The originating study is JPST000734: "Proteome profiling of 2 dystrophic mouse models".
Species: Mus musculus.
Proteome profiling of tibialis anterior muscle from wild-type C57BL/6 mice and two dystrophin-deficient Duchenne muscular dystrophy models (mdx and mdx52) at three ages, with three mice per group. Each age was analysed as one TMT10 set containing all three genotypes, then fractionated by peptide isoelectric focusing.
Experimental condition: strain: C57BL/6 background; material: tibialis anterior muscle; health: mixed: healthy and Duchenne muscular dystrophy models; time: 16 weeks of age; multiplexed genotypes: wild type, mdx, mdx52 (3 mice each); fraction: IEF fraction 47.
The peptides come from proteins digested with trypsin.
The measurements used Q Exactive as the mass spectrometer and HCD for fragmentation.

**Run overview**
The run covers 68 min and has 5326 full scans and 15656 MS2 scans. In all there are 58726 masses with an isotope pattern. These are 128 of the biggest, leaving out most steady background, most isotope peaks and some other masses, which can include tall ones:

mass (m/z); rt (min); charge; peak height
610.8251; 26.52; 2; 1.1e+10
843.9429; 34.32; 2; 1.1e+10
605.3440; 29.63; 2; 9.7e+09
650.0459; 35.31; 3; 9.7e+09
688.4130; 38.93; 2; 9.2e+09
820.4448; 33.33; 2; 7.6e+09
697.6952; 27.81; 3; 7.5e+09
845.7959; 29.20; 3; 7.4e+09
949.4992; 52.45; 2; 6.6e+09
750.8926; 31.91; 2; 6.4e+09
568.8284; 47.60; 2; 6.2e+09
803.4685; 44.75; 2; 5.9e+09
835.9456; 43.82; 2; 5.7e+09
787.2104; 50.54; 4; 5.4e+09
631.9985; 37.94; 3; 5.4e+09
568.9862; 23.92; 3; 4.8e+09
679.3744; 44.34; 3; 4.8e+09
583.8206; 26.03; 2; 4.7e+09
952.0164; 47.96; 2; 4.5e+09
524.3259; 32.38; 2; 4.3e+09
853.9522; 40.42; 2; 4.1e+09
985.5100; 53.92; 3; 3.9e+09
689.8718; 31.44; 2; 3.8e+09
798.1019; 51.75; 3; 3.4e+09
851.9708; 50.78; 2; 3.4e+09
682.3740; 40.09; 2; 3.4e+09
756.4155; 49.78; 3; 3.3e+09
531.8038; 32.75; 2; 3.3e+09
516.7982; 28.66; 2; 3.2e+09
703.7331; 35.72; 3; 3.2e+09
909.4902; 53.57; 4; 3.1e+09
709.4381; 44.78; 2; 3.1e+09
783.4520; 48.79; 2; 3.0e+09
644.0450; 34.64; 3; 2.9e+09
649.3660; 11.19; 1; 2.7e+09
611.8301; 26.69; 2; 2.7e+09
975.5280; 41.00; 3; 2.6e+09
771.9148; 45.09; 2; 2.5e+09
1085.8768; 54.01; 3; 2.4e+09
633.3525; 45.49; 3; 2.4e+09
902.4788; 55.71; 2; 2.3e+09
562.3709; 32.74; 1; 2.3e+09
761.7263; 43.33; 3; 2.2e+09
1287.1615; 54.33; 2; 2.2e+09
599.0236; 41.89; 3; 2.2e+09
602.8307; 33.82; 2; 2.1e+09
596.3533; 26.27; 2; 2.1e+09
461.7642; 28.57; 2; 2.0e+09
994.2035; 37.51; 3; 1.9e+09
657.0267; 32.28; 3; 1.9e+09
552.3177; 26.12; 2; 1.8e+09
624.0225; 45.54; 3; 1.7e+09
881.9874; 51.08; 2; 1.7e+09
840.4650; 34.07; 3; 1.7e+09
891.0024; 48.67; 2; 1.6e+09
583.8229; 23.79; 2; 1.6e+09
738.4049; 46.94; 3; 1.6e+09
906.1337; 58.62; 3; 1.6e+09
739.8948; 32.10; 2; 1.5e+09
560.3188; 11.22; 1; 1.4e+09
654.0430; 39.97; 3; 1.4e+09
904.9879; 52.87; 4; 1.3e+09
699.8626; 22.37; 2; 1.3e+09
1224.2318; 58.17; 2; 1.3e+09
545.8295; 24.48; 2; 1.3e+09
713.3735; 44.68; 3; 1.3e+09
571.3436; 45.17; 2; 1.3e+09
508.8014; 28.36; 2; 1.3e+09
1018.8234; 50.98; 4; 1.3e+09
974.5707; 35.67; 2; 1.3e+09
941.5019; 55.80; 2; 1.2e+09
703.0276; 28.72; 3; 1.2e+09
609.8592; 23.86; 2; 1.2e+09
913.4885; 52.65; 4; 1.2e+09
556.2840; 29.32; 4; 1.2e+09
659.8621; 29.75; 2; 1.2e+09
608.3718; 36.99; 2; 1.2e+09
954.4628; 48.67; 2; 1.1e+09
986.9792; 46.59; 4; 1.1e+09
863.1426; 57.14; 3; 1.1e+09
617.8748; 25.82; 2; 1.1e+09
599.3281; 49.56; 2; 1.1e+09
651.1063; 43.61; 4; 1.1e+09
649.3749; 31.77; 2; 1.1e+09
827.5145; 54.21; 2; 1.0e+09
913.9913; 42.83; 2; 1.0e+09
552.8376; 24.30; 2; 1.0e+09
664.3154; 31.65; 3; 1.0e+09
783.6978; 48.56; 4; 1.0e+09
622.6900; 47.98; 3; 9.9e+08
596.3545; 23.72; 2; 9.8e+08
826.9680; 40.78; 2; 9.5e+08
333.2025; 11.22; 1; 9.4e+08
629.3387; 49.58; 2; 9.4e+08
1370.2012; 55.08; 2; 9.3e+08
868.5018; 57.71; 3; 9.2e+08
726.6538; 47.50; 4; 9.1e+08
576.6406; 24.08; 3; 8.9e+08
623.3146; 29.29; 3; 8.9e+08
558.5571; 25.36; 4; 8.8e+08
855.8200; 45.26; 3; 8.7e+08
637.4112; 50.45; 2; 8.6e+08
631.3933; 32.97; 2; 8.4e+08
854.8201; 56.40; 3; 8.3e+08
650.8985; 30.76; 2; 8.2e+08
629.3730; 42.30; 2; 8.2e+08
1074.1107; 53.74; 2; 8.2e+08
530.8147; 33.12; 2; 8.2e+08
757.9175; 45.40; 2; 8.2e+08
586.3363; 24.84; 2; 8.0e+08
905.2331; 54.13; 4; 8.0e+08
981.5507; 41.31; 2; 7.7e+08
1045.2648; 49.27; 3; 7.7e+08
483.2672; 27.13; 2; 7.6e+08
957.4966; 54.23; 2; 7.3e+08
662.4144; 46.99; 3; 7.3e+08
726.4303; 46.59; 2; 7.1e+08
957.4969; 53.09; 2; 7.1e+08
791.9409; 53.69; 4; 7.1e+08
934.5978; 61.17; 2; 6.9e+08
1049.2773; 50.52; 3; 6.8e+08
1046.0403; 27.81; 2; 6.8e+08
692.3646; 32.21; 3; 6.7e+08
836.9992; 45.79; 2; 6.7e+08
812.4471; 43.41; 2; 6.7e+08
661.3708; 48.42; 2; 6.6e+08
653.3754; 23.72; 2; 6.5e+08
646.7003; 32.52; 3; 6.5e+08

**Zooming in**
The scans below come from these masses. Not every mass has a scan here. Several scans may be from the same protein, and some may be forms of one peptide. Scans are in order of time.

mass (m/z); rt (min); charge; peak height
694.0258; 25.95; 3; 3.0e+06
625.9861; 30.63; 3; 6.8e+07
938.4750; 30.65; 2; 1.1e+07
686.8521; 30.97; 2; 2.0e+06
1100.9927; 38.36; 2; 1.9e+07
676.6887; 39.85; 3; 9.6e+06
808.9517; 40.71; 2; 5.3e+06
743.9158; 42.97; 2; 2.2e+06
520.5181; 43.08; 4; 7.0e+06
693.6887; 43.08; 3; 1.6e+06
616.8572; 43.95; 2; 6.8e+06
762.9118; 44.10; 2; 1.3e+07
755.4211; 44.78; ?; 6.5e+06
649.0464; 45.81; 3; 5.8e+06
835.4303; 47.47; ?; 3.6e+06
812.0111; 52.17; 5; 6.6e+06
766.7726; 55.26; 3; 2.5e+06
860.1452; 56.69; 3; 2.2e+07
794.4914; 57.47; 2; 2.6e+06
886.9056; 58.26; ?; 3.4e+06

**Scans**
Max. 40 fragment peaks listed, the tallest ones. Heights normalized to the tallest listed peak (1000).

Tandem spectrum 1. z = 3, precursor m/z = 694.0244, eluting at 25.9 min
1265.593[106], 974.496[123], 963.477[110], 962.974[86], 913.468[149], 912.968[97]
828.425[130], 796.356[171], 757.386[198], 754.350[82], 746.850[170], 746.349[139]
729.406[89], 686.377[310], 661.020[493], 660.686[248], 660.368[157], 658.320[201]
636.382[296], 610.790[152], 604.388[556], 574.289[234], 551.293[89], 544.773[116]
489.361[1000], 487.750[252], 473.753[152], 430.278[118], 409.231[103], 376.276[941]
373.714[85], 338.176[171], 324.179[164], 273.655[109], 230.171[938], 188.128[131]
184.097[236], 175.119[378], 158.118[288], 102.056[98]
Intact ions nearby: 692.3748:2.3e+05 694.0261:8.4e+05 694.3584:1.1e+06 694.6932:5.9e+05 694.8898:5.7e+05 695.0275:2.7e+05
Assignment: [TMT6plex]-C[Carbamidomethyl]REVAENC[Carbamidomethyl]K[Succinyl]DIK[TMT6plex] - very likely
Source protein: Isocitrate dehydrogenase [NAD] subunit alpha, mitochondrial (Idh3a, Q9D6R2)
Assignments:
imm. E	102.056
cleaved tag	230.171
b(2)(2+)	273.655
b(3)(2+)	338.176
y(1)	376.276
b(6)(2+)	487.750
y(2)	489.361
b(7)(2+)	544.773
y(3)	604.388
b(3)-NH3	658.320
b(4)-NH3	757.386
b(10)(2+)	796.356
b(5)-NH3	828.425
b(6)	974.496

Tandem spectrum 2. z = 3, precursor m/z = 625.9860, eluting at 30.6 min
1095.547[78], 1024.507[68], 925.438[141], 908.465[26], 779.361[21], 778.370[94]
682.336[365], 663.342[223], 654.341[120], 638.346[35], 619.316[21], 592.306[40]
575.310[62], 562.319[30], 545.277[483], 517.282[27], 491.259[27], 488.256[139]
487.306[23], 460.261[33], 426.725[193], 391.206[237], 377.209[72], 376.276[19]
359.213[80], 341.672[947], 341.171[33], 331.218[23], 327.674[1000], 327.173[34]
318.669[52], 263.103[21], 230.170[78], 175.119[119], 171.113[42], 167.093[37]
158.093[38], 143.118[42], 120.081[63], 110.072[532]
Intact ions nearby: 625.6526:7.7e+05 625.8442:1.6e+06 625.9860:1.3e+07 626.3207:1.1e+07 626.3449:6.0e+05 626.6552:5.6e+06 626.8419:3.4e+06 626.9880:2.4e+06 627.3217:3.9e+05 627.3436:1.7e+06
Assignment: [TMT6plex]-EEGHVAVFDATNTTR - near certain
Source protein: 6-phosphofructo-2-kinase/fructose-2,6-bisphosphatase 1 (Pfkfb1, P70266)
Assignments:
imm. H	110.072
imm. F	120.081
VA-CO internal	143.118
y(1)-NH3	158.093
VA internal	171.113
y(1)	175.119
cleaved tag	230.170
FD internal	263.103
a(1)	331.218
b(4)(2+)	341.672
b(1)	359.213
b(5)(2+)	391.206
b(6)(2+)	426.725
a(2)	460.261
b(2)	488.256
y(4)	491.259
a(3)	517.282
b(3)	545.277
y(5)	592.306
a(4)	654.341
y(6)	663.342
b(4)	682.336
y(7)	778.370
y(8)	925.438
y(9)	1024.507
y(10)	1095.547

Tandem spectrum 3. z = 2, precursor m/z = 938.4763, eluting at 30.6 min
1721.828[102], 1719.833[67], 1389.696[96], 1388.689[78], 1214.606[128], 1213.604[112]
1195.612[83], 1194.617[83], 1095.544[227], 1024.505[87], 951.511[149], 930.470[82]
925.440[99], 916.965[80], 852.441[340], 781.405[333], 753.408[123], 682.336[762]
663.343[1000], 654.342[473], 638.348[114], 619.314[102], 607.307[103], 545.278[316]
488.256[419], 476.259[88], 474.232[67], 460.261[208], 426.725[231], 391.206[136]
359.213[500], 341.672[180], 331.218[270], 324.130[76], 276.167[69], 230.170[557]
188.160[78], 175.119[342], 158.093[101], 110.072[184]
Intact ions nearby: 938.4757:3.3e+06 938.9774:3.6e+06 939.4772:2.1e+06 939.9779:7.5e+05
The same neutral mass as scan 2, at another charge and at about the same time. Shared peaks include scan 2's b(2), b(3), b(4), y(1), y(6), y(8), y(9) and y(10).
Assignment: [TMT6plex]-EEGHVAVFDATNTTR - near certain
Source protein: 6-phosphofructo-2-kinase/fructose-2,6-bisphosphatase 1 (Pfkfb1, P70266)
Assignments:
imm. H	110.072
y(1)-NH3	158.093
y(1)	175.119
cleaved tag	230.170
y(2)	276.167
EGH internal	324.130
a(1)	331.218
b(1)	359.213
a(2)	460.261
y(4)-NH3	474.232
b(7)(2+)	476.259
b(2)	488.256
b(3)	545.278
b(9)(2+)	607.307
a(4)	654.342
y(6)	663.343
b(4)	682.336
a(5)	753.408
b(5)	781.405
b(6)	852.441
y(8)	925.440
b(7)	951.511
y(9)	1024.505
y(10)	1095.544
y(11)	1194.617
y(11) isotope	1195.612
b(9)	1213.604
b(9) isotope	1214.606
y(13)	1388.689
y(13) isotope	1389.696

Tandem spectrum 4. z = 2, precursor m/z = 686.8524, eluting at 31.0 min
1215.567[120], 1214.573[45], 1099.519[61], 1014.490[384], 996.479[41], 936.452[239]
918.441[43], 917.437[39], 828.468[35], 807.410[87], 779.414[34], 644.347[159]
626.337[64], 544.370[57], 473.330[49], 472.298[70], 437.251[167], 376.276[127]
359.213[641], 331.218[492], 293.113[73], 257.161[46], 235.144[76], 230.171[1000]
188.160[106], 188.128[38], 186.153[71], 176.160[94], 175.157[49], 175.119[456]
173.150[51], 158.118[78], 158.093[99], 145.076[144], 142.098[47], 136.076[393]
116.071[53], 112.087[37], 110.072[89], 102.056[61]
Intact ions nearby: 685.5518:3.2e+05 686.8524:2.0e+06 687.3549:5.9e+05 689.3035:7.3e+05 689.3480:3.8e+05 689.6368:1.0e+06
Assignment: [TMT6plex]-EPSTYEYVR - near certain
Source protein: Circadian locomoter output cycles protein kaput (Clock, O08785)
Assignments:
imm. E	102.056
imm. R-NH3	112.087
imm. Y	136.076
y(1)-NH3	158.093
y(1)	175.119
cleaved tag	230.171
y(2)-NH3	257.161
YE internal	293.113
a(1)	331.218
b(1)	359.213
y(3)	437.251
b(4)-H2O	626.337
b(4)	644.347
a(5)	779.414
b(5)	807.410
y(7)	917.437
b(6)-H2O	918.441
b(6)	936.452
y(8)-H2O	996.479
y(8)	1014.490
b(7)	1099.519

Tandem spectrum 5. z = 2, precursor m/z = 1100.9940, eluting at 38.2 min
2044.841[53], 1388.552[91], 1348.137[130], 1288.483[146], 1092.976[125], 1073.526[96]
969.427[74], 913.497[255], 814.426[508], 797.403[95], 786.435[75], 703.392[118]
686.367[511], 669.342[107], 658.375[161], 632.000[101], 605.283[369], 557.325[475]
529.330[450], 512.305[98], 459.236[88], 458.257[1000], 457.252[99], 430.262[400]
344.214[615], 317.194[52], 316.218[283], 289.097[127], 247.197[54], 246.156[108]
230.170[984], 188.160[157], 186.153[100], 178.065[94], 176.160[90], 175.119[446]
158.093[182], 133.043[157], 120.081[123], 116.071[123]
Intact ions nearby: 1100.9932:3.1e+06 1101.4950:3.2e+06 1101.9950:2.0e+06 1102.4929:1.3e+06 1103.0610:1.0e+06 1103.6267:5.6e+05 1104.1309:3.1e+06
Assignment: [TMT6plex]-NNVEQVC[Carbamidomethyl]C[Carbamidomethyl]SFEC[Carbamidomethyl]QAAR - near certain
Source protein: Collagen alpha-1(VI) chain (Col6a1, Q04857)
Assignments:
imm. F	120.081
imm. C(cam)	133.043
y(1)-NH3	158.093
y(1)	175.119
cleaved tag	230.170
y(2)	246.156
C[Carbamidomethyl]Q internal	289.097
a(1)	316.218
y(3)	317.194
b(1)	344.214
a(2)	430.262
b(2)	458.257
a(3)	529.330
b(3)	557.325
y(5)	605.283
a(4)	658.375
b(4)-NH3	669.342
b(4)	686.367
a(5)	786.435
b(5)-NH3	797.403
b(5)	814.426
b(6)	913.497
b(7)	1073.526
y(10)	1288.483

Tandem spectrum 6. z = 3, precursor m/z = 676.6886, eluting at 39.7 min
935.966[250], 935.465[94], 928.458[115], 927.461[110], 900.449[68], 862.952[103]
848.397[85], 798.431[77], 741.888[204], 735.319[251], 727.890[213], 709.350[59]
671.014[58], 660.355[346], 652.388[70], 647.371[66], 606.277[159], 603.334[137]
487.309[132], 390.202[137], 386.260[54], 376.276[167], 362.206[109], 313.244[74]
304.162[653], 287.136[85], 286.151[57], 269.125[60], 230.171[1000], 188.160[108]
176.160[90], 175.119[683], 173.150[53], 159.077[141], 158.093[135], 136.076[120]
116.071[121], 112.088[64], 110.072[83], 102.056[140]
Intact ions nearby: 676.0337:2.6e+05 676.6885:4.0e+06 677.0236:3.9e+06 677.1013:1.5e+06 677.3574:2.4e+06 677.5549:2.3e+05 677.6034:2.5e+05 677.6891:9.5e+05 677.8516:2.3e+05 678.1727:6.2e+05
Assignment: [TMT6plex]-C[Carbamidomethyl]SEEIK[TMT6plex]NYIEER - near certain
Source protein: Guanine nucleotide-binding protein G(I)/G(S)/G(O) subunit gamma-11 (Gng11, P61953)
Assignments:
imm. E	102.056
imm. R-NH3	112.088
imm. Y	136.076
y(1)-NH3	158.093
y(1)	175.119
cleaved tag	230.171
y(2)-H2O	286.151
y(2)-NH3	287.136
y(2)	304.162
a(1)	362.206
b(1)	390.202
b(6)(2+)	603.334
b(3)	606.277
y(8)(2+)	647.371
b(7)(2+)	660.355
p-NH3(3+)	671.014
y(5)	709.350
b(4)	735.319
b(8)(2+)	741.888
b(9)(2+)	798.431
b(5)	848.397
b(10)(2+)	862.952

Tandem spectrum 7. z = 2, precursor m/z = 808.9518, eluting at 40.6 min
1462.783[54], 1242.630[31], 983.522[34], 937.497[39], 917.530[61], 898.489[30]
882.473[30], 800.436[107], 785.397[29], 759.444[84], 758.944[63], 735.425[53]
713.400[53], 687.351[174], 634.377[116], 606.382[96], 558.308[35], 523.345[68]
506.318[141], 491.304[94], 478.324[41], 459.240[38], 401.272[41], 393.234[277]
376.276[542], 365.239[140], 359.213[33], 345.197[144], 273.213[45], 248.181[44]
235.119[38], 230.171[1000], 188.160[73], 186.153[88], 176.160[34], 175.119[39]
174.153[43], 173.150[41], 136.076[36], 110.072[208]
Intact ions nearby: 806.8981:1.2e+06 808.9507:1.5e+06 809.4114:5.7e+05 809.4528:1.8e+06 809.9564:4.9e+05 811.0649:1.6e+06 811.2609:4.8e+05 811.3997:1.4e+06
Assignment: [TMT6plex]-YLQTYK[Succinyl]DK[TMT6plex] - very likely
Source protein: Sarcalumenin (Srl, Q7TQ48)
Assignments:
imm. Y	136.076
cleaved tag	230.171
a(1)	365.239
y(1)	376.276
b(1)	393.234
a(2)	478.324
y(2)	491.304
b(2)	506.318
a(3)	606.382
b(3)	634.377
b(4)	735.425
p-NH3(2+)	800.436
y(4)	882.473
b(5)	898.489
y(5)	983.522

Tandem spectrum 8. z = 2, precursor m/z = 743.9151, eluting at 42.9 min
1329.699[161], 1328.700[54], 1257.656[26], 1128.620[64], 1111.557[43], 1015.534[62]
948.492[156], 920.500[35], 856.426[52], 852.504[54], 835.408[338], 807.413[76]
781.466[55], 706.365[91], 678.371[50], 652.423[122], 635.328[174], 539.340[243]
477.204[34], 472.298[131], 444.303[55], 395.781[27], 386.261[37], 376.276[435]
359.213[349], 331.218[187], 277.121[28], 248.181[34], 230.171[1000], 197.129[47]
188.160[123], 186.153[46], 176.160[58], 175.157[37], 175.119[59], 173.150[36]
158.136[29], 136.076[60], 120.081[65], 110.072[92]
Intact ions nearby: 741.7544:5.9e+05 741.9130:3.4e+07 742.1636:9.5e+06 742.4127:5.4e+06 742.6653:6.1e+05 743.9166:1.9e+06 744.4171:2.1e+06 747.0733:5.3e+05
Assignment: [TMT6plex]-EIM[Dioxidation]AEIYK[TMT6plex] - very likely
Source protein: Cathepsin B (Ctsb, P10605)
Assignments:
imm. Y	136.076
cleaved tag	230.171
IM[Dioxidation] internal	277.121
a(1)	331.218
b(1)	359.213
y(1)	376.276
a(2)	444.303
b(2)	472.298
IM[Dioxidation]AE internal	477.204
y(2)	539.340
b(3)	635.328
y(3)	652.423
a(4)	678.371
b(4)	706.365
y(4)	781.466
a(5)	807.413
b(5)	835.408
y(5)	852.504
a(6)	920.500
b(6)	948.492
y(6)	1015.534
b(7)	1111.557
y(7)	1128.620

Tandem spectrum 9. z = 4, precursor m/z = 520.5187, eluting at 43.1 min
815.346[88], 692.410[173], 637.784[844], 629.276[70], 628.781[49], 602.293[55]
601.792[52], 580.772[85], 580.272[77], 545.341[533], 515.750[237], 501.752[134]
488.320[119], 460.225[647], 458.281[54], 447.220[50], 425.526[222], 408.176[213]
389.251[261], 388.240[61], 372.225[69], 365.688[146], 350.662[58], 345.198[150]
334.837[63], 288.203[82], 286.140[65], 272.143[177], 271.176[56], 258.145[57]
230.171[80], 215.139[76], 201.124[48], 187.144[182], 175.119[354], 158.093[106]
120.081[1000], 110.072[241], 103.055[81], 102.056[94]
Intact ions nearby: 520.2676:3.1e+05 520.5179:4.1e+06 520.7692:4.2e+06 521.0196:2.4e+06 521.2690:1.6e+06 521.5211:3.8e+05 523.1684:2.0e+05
Assignment: [TMT6plex]-DDNRYHEDIFGVTLR - near certain
Source protein: Nitric oxide synthase 1 (Nos1, Q9Z0J4)
Assignments:
imm. E	102.056
imm. H	110.072
imm. F	120.081
y(1)-NH3	158.093
y(1)	175.119
TL-CO internal	187.144
VT internal	201.124
TL internal	215.139
cleaved tag	230.171
GVT internal	258.145
y(2)-NH3	271.176
y(2)	288.203
b(1)	345.198
b(4)(2+)	365.688
y(3)-NH3	372.225
y(3)	389.251
b(8)(3+)	425.526
b(5)(2+)	447.220
b(2)	460.225
y(4)	488.320
b(6)(2+)	515.750
y(5)	545.341
b(7)(2+)	580.272
b(7)(2+) isotope	580.772
b(8)-H2O(2+)	628.781
b(8)-NH3(2+)	629.276
b(8)(2+)	637.784
y(6)	692.410

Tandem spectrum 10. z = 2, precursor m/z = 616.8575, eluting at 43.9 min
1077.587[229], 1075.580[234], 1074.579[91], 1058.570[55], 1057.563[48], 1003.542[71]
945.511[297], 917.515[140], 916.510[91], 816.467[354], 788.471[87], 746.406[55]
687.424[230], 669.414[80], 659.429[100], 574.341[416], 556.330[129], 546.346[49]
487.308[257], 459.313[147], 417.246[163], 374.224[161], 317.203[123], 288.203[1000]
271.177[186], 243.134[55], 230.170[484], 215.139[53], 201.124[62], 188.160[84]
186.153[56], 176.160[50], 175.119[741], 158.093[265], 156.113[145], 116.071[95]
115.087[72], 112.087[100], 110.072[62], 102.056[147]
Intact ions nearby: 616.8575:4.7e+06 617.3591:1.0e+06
Assignment: [TMT6plex]-SGLSLEELR - near certain
Source protein: Kinesin-like protein KIF1B (Kif1b, Q60575)
Assignments:
imm. E	102.056
imm. R-NH3	112.087
y(1)-NH3	158.093
y(1)	175.119
LS internal	201.124
LE-CO internal	215.139
cleaved tag	230.170
LE internal	243.134
y(2)-NH3	271.177
y(2)	288.203
b(1)	317.203
b(2)	374.224
y(3)	417.246
a(3)	459.313
b(3)	487.308
a(4)	546.346
b(4)-H2O	556.330
b(4)	574.341
a(5)	659.429
b(5)-H2O	669.414
b(5)	687.424
y(6)	746.406
a(6)	788.471
b(6)	816.467
y(8)	916.510
a(7)	917.515
b(7)	945.511

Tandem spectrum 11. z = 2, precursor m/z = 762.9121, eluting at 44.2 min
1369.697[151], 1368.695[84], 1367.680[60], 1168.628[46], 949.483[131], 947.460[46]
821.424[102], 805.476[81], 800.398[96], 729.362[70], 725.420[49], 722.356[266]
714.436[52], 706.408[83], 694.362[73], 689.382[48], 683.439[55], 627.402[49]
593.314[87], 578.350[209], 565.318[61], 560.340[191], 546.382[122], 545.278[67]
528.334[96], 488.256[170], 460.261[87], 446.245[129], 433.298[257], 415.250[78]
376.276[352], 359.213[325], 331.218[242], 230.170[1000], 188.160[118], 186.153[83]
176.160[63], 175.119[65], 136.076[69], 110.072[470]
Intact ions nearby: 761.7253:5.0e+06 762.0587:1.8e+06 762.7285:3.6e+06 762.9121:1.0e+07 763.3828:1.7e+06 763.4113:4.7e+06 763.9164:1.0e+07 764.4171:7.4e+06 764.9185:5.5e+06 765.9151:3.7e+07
Assignment: [TMT6plex]-EEGPSAFW[Oxidation]K[TMT6plex] - very likely
Source protein: Electrogenic aspartate/glutamate antiporter SLC25A12, mitochondrial (Slc25a12, Q8BH59)
Assignments:
cleaved tag	230.170
a(1)	331.218
b(1)	359.213
y(1)	376.276
a(2)	460.261
b(2)	488.256
b(3)	545.278
y(2)-H2O	560.340
y(2)	578.350
y(3)	725.420
b(5)	729.362
b(6)	800.398
b(7)	947.460

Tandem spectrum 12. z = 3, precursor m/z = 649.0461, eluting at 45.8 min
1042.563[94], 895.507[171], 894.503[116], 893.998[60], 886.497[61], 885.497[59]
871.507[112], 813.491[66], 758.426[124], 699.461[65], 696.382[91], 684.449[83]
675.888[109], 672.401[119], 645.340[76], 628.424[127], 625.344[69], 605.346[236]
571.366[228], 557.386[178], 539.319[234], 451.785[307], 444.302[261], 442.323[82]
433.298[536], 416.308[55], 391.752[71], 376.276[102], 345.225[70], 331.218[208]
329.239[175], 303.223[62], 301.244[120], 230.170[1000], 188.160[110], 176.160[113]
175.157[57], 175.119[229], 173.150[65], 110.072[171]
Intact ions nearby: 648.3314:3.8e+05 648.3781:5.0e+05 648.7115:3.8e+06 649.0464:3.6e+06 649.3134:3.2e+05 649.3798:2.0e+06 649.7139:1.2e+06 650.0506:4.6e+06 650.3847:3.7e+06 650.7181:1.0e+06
Assignment: [TMT6plex]-VLELENDLQK[TMT6plex]ER at M+1 - near certain
Source protein: Huntingtin-interacting protein 1 (Hip1, Q8VD75)
Assignments:
y(1)	175.119
cleaved tag	230.170
a(1)	301.244
b(1)	329.239
b(2)	442.323
y(5)(2+)	451.785
b(3)	571.366
b(4)	684.449
b(5)	813.491
b(7)	1042.563

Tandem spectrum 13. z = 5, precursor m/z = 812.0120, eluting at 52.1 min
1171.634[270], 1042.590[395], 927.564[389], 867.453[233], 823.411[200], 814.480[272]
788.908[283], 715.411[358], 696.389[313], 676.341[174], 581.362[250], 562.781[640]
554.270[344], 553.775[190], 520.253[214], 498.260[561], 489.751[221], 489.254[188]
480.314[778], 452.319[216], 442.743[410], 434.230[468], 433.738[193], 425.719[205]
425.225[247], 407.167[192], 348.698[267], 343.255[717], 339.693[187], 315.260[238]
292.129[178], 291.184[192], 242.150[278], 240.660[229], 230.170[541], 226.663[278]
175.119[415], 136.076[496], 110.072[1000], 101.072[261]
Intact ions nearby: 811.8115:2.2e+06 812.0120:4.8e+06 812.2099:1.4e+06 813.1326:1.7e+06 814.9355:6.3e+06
Assignment: [TMT6plex]-LHTN[Deamidated]GNQELQYQPGDHLGVFPGNHEDLVNALIER at M+1 - very likely
Source protein: Nitric oxide synthase 1 (Nos1, Q9Z0J4)
Assignments:
imm. Q	101.072
imm. H	110.072
imm. Y	136.076
y(1)	175.119
cleaved tag	230.170
b(2)(2+)	240.660
LQ internal	242.150
b(3)(2+)	291.184
QY internal	292.129
a(1)	315.260
b(4)-H2O(2+)	339.693
b(1)	343.255
b(4)(2+)	348.698
PGDH internal	407.167
b(6)-H2O(2+)	425.225
b(6)-NH3(2+)	425.719
b(6)(2+)	434.230
a(2)	452.319
b(2)	480.314
b(7)-H2O(2+)	489.254
b(7)-NH3(2+)	489.751
b(7)(2+)	498.260
PGDHL internal	520.253
b(8)-H2O(2+)	553.775
b(8)-NH3(2+)	554.270
b(8)(2+)	562.781
b(3)	581.362
b(4)	696.389
y(6)	715.411
y(14)(2+)	788.908
y(7)	814.480
b(6)	867.453
y(8)	927.564
y(9)	1042.590
y(10)	1171.634

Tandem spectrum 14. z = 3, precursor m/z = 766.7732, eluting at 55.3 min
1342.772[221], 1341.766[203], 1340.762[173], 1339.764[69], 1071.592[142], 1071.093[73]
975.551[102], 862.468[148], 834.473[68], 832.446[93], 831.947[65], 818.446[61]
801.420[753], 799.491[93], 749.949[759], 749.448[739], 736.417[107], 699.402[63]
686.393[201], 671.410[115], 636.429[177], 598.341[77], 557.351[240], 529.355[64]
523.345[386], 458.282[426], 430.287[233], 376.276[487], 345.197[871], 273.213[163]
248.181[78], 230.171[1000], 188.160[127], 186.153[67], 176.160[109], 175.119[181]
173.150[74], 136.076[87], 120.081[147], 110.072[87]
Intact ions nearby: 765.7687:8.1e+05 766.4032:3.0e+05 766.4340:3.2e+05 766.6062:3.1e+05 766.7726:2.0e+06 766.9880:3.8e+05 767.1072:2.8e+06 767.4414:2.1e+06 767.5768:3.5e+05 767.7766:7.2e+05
Assignment: [TMT6plex]-DIVEDPD[Dehydrated]K[TMT6plex]FYIFK[TMT6plex] - very likely
Source protein: Sarcalumenin (Srl, Q7TQ48)
Assignments:
imm. F	120.081
imm. Y	136.076
cleaved tag	230.171
b(1)	345.197
y(1)	376.276
a(2)	430.287
b(2)	458.282
y(2)	523.345
a(3)	529.355
b(3)	557.351
y(3)	636.429
b(4)	686.393
PD[Dehydrated]K[TMT6plex]F internal	699.402
y(8)(2+)	749.448
y(8)(2+) isotope	749.949
y(4)	799.491
b(5)	801.420
b(10)(2+)	831.947
b(10)(2+) isotope	832.446
PD[Dehydrated]K[TMT6plex]FY internal	862.468
PD[Dehydrated]K[TMT6plex]FYI internal	975.551

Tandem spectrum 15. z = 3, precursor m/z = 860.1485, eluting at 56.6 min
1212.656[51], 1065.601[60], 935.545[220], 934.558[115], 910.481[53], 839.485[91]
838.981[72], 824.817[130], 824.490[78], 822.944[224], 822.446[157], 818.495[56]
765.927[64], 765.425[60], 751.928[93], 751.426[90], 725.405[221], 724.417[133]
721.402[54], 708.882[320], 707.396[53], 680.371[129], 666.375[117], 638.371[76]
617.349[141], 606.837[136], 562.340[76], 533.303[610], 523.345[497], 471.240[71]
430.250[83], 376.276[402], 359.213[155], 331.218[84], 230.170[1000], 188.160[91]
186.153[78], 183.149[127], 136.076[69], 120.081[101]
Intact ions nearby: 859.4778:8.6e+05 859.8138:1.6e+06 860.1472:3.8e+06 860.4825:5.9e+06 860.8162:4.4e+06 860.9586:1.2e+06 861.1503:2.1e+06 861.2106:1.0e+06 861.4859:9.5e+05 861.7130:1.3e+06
Assignment: [TMT6plex]-EAYK[TMT6plex]DFFGINPISN[Deamidated]FK[TMT6plex] - very likely
Source protein: Sarcalumenin (Srl, Q7TQ48)
Assignments:
imm. F	120.081
imm. Y	136.076
cleaved tag	230.170
a(1)	331.218
b(1)	359.213
y(1)	376.276
b(2)	430.250
y(2)	523.345
b(5)(2+)	533.303
b(6)(2+)	606.837
y(3)	638.371
b(7)(2+)	680.371
y(4)-H2O	707.396
b(8)(2+)	708.882
y(4)	725.405
b(9)(2+)	765.425
b(9)(2+) isotope	765.927
b(10)(2+)	822.446
b(10)(2+) isotope	822.944
y(6)	935.545
b(5)	1065.601

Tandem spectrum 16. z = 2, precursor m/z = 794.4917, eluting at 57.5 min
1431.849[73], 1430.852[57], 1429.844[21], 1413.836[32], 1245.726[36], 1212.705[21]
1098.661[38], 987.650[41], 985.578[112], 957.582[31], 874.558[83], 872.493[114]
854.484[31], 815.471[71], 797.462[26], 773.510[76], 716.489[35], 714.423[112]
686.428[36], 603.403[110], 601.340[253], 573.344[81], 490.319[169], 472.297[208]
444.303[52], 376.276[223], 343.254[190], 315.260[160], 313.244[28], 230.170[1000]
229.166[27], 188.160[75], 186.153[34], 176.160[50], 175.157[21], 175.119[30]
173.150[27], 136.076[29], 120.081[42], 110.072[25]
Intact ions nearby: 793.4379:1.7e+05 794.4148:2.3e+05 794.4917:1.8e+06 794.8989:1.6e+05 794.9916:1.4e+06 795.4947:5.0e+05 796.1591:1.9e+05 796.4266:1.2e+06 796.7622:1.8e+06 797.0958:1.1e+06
Assignment: [TMT6plex]-IEELTGLLNK[TMT6plex] - near certain
Source protein: Liprin-beta-2 (Ppfibp2, O35711)
Assignments:
cleaved tag	230.170
a(1)	315.260
b(1)	343.254
y(1)	376.276
a(2)	444.303
b(2)	472.297
y(2)	490.319
a(3)	573.344
b(3)	601.340
y(3)	603.403
a(4)	686.428
b(4)	714.423
y(4)	716.489
y(5)	773.510
b(5)-H2O	797.462
b(5)	815.471
b(6)-H2O	854.484
b(6)	872.493
y(6)	874.558
a(7)	957.582
b(7)	985.578
y(7)	987.650
b(8)	1098.661
b(9)	1212.705
y(9)	1245.726

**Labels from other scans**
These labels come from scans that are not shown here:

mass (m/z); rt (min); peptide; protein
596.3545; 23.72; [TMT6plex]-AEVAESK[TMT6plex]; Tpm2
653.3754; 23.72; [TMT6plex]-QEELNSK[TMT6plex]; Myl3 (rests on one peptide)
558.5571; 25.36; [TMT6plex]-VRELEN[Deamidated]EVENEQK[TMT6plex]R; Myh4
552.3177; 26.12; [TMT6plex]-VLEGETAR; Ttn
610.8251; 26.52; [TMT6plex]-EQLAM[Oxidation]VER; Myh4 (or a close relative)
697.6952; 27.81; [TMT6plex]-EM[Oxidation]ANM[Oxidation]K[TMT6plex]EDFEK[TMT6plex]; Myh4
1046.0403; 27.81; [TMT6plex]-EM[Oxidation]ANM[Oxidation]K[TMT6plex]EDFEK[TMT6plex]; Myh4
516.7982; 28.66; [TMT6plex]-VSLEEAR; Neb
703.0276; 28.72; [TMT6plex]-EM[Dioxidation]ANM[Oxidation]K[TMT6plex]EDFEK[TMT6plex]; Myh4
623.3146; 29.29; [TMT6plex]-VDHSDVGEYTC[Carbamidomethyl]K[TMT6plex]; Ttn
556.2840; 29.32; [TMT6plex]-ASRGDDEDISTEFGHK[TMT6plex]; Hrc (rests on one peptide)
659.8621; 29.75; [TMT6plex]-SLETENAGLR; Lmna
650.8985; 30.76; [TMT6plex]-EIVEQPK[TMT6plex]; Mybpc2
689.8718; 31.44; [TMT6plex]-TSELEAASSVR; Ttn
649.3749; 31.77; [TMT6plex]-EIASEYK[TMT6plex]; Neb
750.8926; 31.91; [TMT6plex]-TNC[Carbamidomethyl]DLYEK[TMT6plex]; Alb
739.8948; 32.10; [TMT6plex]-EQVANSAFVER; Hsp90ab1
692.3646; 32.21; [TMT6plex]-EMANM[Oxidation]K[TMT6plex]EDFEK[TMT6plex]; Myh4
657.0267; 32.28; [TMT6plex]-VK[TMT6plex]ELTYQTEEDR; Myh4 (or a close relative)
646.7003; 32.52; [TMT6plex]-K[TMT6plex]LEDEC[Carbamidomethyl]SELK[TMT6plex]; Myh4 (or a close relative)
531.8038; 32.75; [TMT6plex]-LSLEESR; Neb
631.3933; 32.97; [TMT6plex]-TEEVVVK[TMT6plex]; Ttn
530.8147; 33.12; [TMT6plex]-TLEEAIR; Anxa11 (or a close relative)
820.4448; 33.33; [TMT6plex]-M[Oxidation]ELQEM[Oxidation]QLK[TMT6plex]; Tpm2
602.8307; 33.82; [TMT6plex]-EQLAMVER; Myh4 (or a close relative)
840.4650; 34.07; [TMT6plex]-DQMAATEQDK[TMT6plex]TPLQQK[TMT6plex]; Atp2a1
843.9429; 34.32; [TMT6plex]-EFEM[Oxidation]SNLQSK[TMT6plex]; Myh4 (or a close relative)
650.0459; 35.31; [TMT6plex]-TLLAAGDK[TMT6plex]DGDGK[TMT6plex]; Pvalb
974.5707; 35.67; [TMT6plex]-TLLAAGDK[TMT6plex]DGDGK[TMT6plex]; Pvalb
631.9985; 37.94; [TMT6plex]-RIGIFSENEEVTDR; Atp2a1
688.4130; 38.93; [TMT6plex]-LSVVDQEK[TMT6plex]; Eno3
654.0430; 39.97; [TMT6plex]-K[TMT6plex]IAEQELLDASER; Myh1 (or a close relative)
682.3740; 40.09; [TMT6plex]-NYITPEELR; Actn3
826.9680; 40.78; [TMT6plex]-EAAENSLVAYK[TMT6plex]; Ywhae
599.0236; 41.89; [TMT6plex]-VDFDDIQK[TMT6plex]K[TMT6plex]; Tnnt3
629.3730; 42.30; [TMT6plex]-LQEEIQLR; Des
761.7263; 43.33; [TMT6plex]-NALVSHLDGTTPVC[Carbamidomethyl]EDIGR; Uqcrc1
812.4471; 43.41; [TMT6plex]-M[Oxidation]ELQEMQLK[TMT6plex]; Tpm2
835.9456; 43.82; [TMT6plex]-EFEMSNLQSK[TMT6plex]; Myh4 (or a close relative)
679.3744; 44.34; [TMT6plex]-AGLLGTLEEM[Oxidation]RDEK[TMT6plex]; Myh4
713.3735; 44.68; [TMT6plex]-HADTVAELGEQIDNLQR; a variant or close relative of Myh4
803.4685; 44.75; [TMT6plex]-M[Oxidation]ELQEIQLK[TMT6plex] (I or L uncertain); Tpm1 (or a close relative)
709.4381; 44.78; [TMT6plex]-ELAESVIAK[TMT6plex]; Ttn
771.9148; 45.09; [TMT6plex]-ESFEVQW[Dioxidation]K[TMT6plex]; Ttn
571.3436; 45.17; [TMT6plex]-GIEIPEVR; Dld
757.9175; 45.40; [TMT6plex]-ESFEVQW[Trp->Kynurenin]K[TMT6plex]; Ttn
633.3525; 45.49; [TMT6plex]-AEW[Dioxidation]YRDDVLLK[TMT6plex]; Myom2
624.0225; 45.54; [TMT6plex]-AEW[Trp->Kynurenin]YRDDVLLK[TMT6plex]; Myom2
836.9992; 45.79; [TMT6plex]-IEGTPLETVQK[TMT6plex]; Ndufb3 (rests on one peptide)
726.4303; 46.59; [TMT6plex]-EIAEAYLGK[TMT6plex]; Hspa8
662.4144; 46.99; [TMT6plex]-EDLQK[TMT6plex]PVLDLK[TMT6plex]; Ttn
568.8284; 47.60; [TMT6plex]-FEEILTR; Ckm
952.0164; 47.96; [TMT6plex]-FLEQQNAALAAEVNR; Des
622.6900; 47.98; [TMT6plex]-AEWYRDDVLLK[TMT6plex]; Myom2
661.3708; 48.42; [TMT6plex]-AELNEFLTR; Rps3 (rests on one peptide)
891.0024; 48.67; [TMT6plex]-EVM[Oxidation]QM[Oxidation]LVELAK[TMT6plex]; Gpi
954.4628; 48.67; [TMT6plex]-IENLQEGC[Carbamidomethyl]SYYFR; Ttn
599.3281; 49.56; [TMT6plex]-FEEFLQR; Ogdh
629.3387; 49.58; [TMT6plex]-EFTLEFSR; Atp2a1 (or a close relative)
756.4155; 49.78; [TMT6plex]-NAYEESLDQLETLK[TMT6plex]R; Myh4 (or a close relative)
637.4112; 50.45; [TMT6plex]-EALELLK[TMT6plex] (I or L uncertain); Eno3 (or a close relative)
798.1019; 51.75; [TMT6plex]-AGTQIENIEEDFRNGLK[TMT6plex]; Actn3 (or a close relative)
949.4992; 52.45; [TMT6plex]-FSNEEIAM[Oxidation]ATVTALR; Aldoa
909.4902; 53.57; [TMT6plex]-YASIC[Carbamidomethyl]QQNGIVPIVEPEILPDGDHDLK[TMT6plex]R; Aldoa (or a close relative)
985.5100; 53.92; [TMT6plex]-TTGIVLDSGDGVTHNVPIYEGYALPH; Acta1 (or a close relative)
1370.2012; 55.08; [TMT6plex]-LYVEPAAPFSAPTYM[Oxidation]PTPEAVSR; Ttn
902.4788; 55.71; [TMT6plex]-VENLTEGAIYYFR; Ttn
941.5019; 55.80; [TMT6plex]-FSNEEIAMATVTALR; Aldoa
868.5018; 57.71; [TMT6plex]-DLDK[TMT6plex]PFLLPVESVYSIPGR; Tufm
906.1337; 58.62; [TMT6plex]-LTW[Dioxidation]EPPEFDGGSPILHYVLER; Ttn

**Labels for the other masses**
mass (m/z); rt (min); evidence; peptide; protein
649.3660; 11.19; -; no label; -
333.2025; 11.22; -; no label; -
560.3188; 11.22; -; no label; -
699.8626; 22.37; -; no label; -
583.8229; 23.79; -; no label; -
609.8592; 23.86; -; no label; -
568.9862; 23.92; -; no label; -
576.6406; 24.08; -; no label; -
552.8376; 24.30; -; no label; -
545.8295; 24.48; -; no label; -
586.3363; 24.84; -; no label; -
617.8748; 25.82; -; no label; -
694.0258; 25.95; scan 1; [TMT6plex]-C[Carbamidomethyl]REVAENC[Carbamidomethyl]K[Succinyl]DIK[TMT6plex]; Idh3a
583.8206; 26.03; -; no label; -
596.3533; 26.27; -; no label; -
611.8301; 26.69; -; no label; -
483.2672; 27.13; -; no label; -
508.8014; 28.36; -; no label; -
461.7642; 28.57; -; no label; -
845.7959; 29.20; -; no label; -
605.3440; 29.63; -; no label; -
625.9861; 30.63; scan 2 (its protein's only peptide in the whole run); [TMT6plex]-EEGHVAVFDATNTTR; Pfkfb1 (rests on one peptide)
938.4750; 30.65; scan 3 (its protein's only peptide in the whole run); [TMT6plex]-EEGHVAVFDATNTTR; Pfkfb1 (rests on one peptide)
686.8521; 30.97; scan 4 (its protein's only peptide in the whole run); [TMT6plex]-EPSTYEYVR; Clock (rests on one peptide)
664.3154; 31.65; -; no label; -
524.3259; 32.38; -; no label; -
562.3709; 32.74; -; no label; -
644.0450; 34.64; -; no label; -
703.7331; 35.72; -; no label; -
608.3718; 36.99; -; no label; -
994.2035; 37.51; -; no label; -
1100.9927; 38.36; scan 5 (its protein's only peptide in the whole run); [TMT6plex]-NNVEQVC[Carbamidomethyl]C[Carbamidomethyl]SFEC[Carbamidomethyl]QAAR; Col6a1 (rests on one peptide)
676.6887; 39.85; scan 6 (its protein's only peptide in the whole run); [TMT6plex]-C[Carbamidomethyl]SEEIK[TMT6plex]NYIEER; Gng11 (rests on one peptide)
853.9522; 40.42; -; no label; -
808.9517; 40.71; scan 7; [TMT6plex]-YLQTYK[Succinyl]DK[TMT6plex]; Srl
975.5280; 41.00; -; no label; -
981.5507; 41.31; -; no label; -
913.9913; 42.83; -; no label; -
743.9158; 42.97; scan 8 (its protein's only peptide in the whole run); [TMT6plex]-EIM[Dioxidation]AEIYK[TMT6plex]; Ctsb (rests on one peptide)
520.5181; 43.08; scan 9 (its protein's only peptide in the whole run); [TMT6plex]-DDNRYHEDIFGVTLR; Nos1 (rests on one peptide)
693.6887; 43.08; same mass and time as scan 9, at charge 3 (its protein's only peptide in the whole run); [TMT6plex]-DDNRYHEDIFGVTLR; Nos1 (rests on one peptide)
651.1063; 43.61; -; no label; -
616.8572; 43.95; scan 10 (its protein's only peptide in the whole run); [TMT6plex]-SGLSLEELR; Kif1b (rests on one peptide)
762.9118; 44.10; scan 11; [TMT6plex]-EEGPSAFW[Oxidation]K[TMT6plex]; Slc25a12
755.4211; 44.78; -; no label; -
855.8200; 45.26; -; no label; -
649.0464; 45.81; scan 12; [TMT6plex]-VLELENDLQK[TMT6plex]ER at M+1; Hip1
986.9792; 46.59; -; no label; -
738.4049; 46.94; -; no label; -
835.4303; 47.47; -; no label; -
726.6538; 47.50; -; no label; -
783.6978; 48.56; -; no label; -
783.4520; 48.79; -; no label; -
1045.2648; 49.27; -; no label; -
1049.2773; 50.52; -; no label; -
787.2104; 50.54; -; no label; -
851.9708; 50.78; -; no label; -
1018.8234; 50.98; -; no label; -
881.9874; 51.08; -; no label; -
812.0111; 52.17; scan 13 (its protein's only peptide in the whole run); [TMT6plex]-LHTN[Deamidated]GNQELQYQPGDHLGVFPGNHEDLVNALIER at M+1; Nos1 (rests on one peptide)
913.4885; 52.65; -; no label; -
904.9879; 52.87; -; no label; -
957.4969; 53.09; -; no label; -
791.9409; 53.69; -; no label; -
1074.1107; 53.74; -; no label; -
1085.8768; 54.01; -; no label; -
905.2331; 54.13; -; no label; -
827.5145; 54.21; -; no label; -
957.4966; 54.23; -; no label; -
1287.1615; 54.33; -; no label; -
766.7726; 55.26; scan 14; [TMT6plex]-DIVEDPD[Dehydrated]K[TMT6plex]FYIFK[TMT6plex]; Srl
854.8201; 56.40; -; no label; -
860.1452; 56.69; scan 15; [TMT6plex]-EAYK[TMT6plex]DFFGINPISN[Deamidated]FK[TMT6plex]; Srl
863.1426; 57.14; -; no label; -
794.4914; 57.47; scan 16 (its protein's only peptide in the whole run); [TMT6plex]-IEELTGLLNK[TMT6plex]; Ppfibp2 (rests on one peptide)
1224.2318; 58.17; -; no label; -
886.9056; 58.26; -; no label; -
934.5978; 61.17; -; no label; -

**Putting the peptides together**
- Scans 7, 14 and 15: 3 peptides of Sarcalumenin (Srl, Q7TQ48). These scans cover residues 349-356, 369-381 and 398-413 of its 472 residues.
- Scans 9 and 13: 2 peptides of Nitric oxide synthase 1 (Nos1, Q9Z0J4). These scans cover residues 1017-1050 and 1386-1400 of its 1429 residues.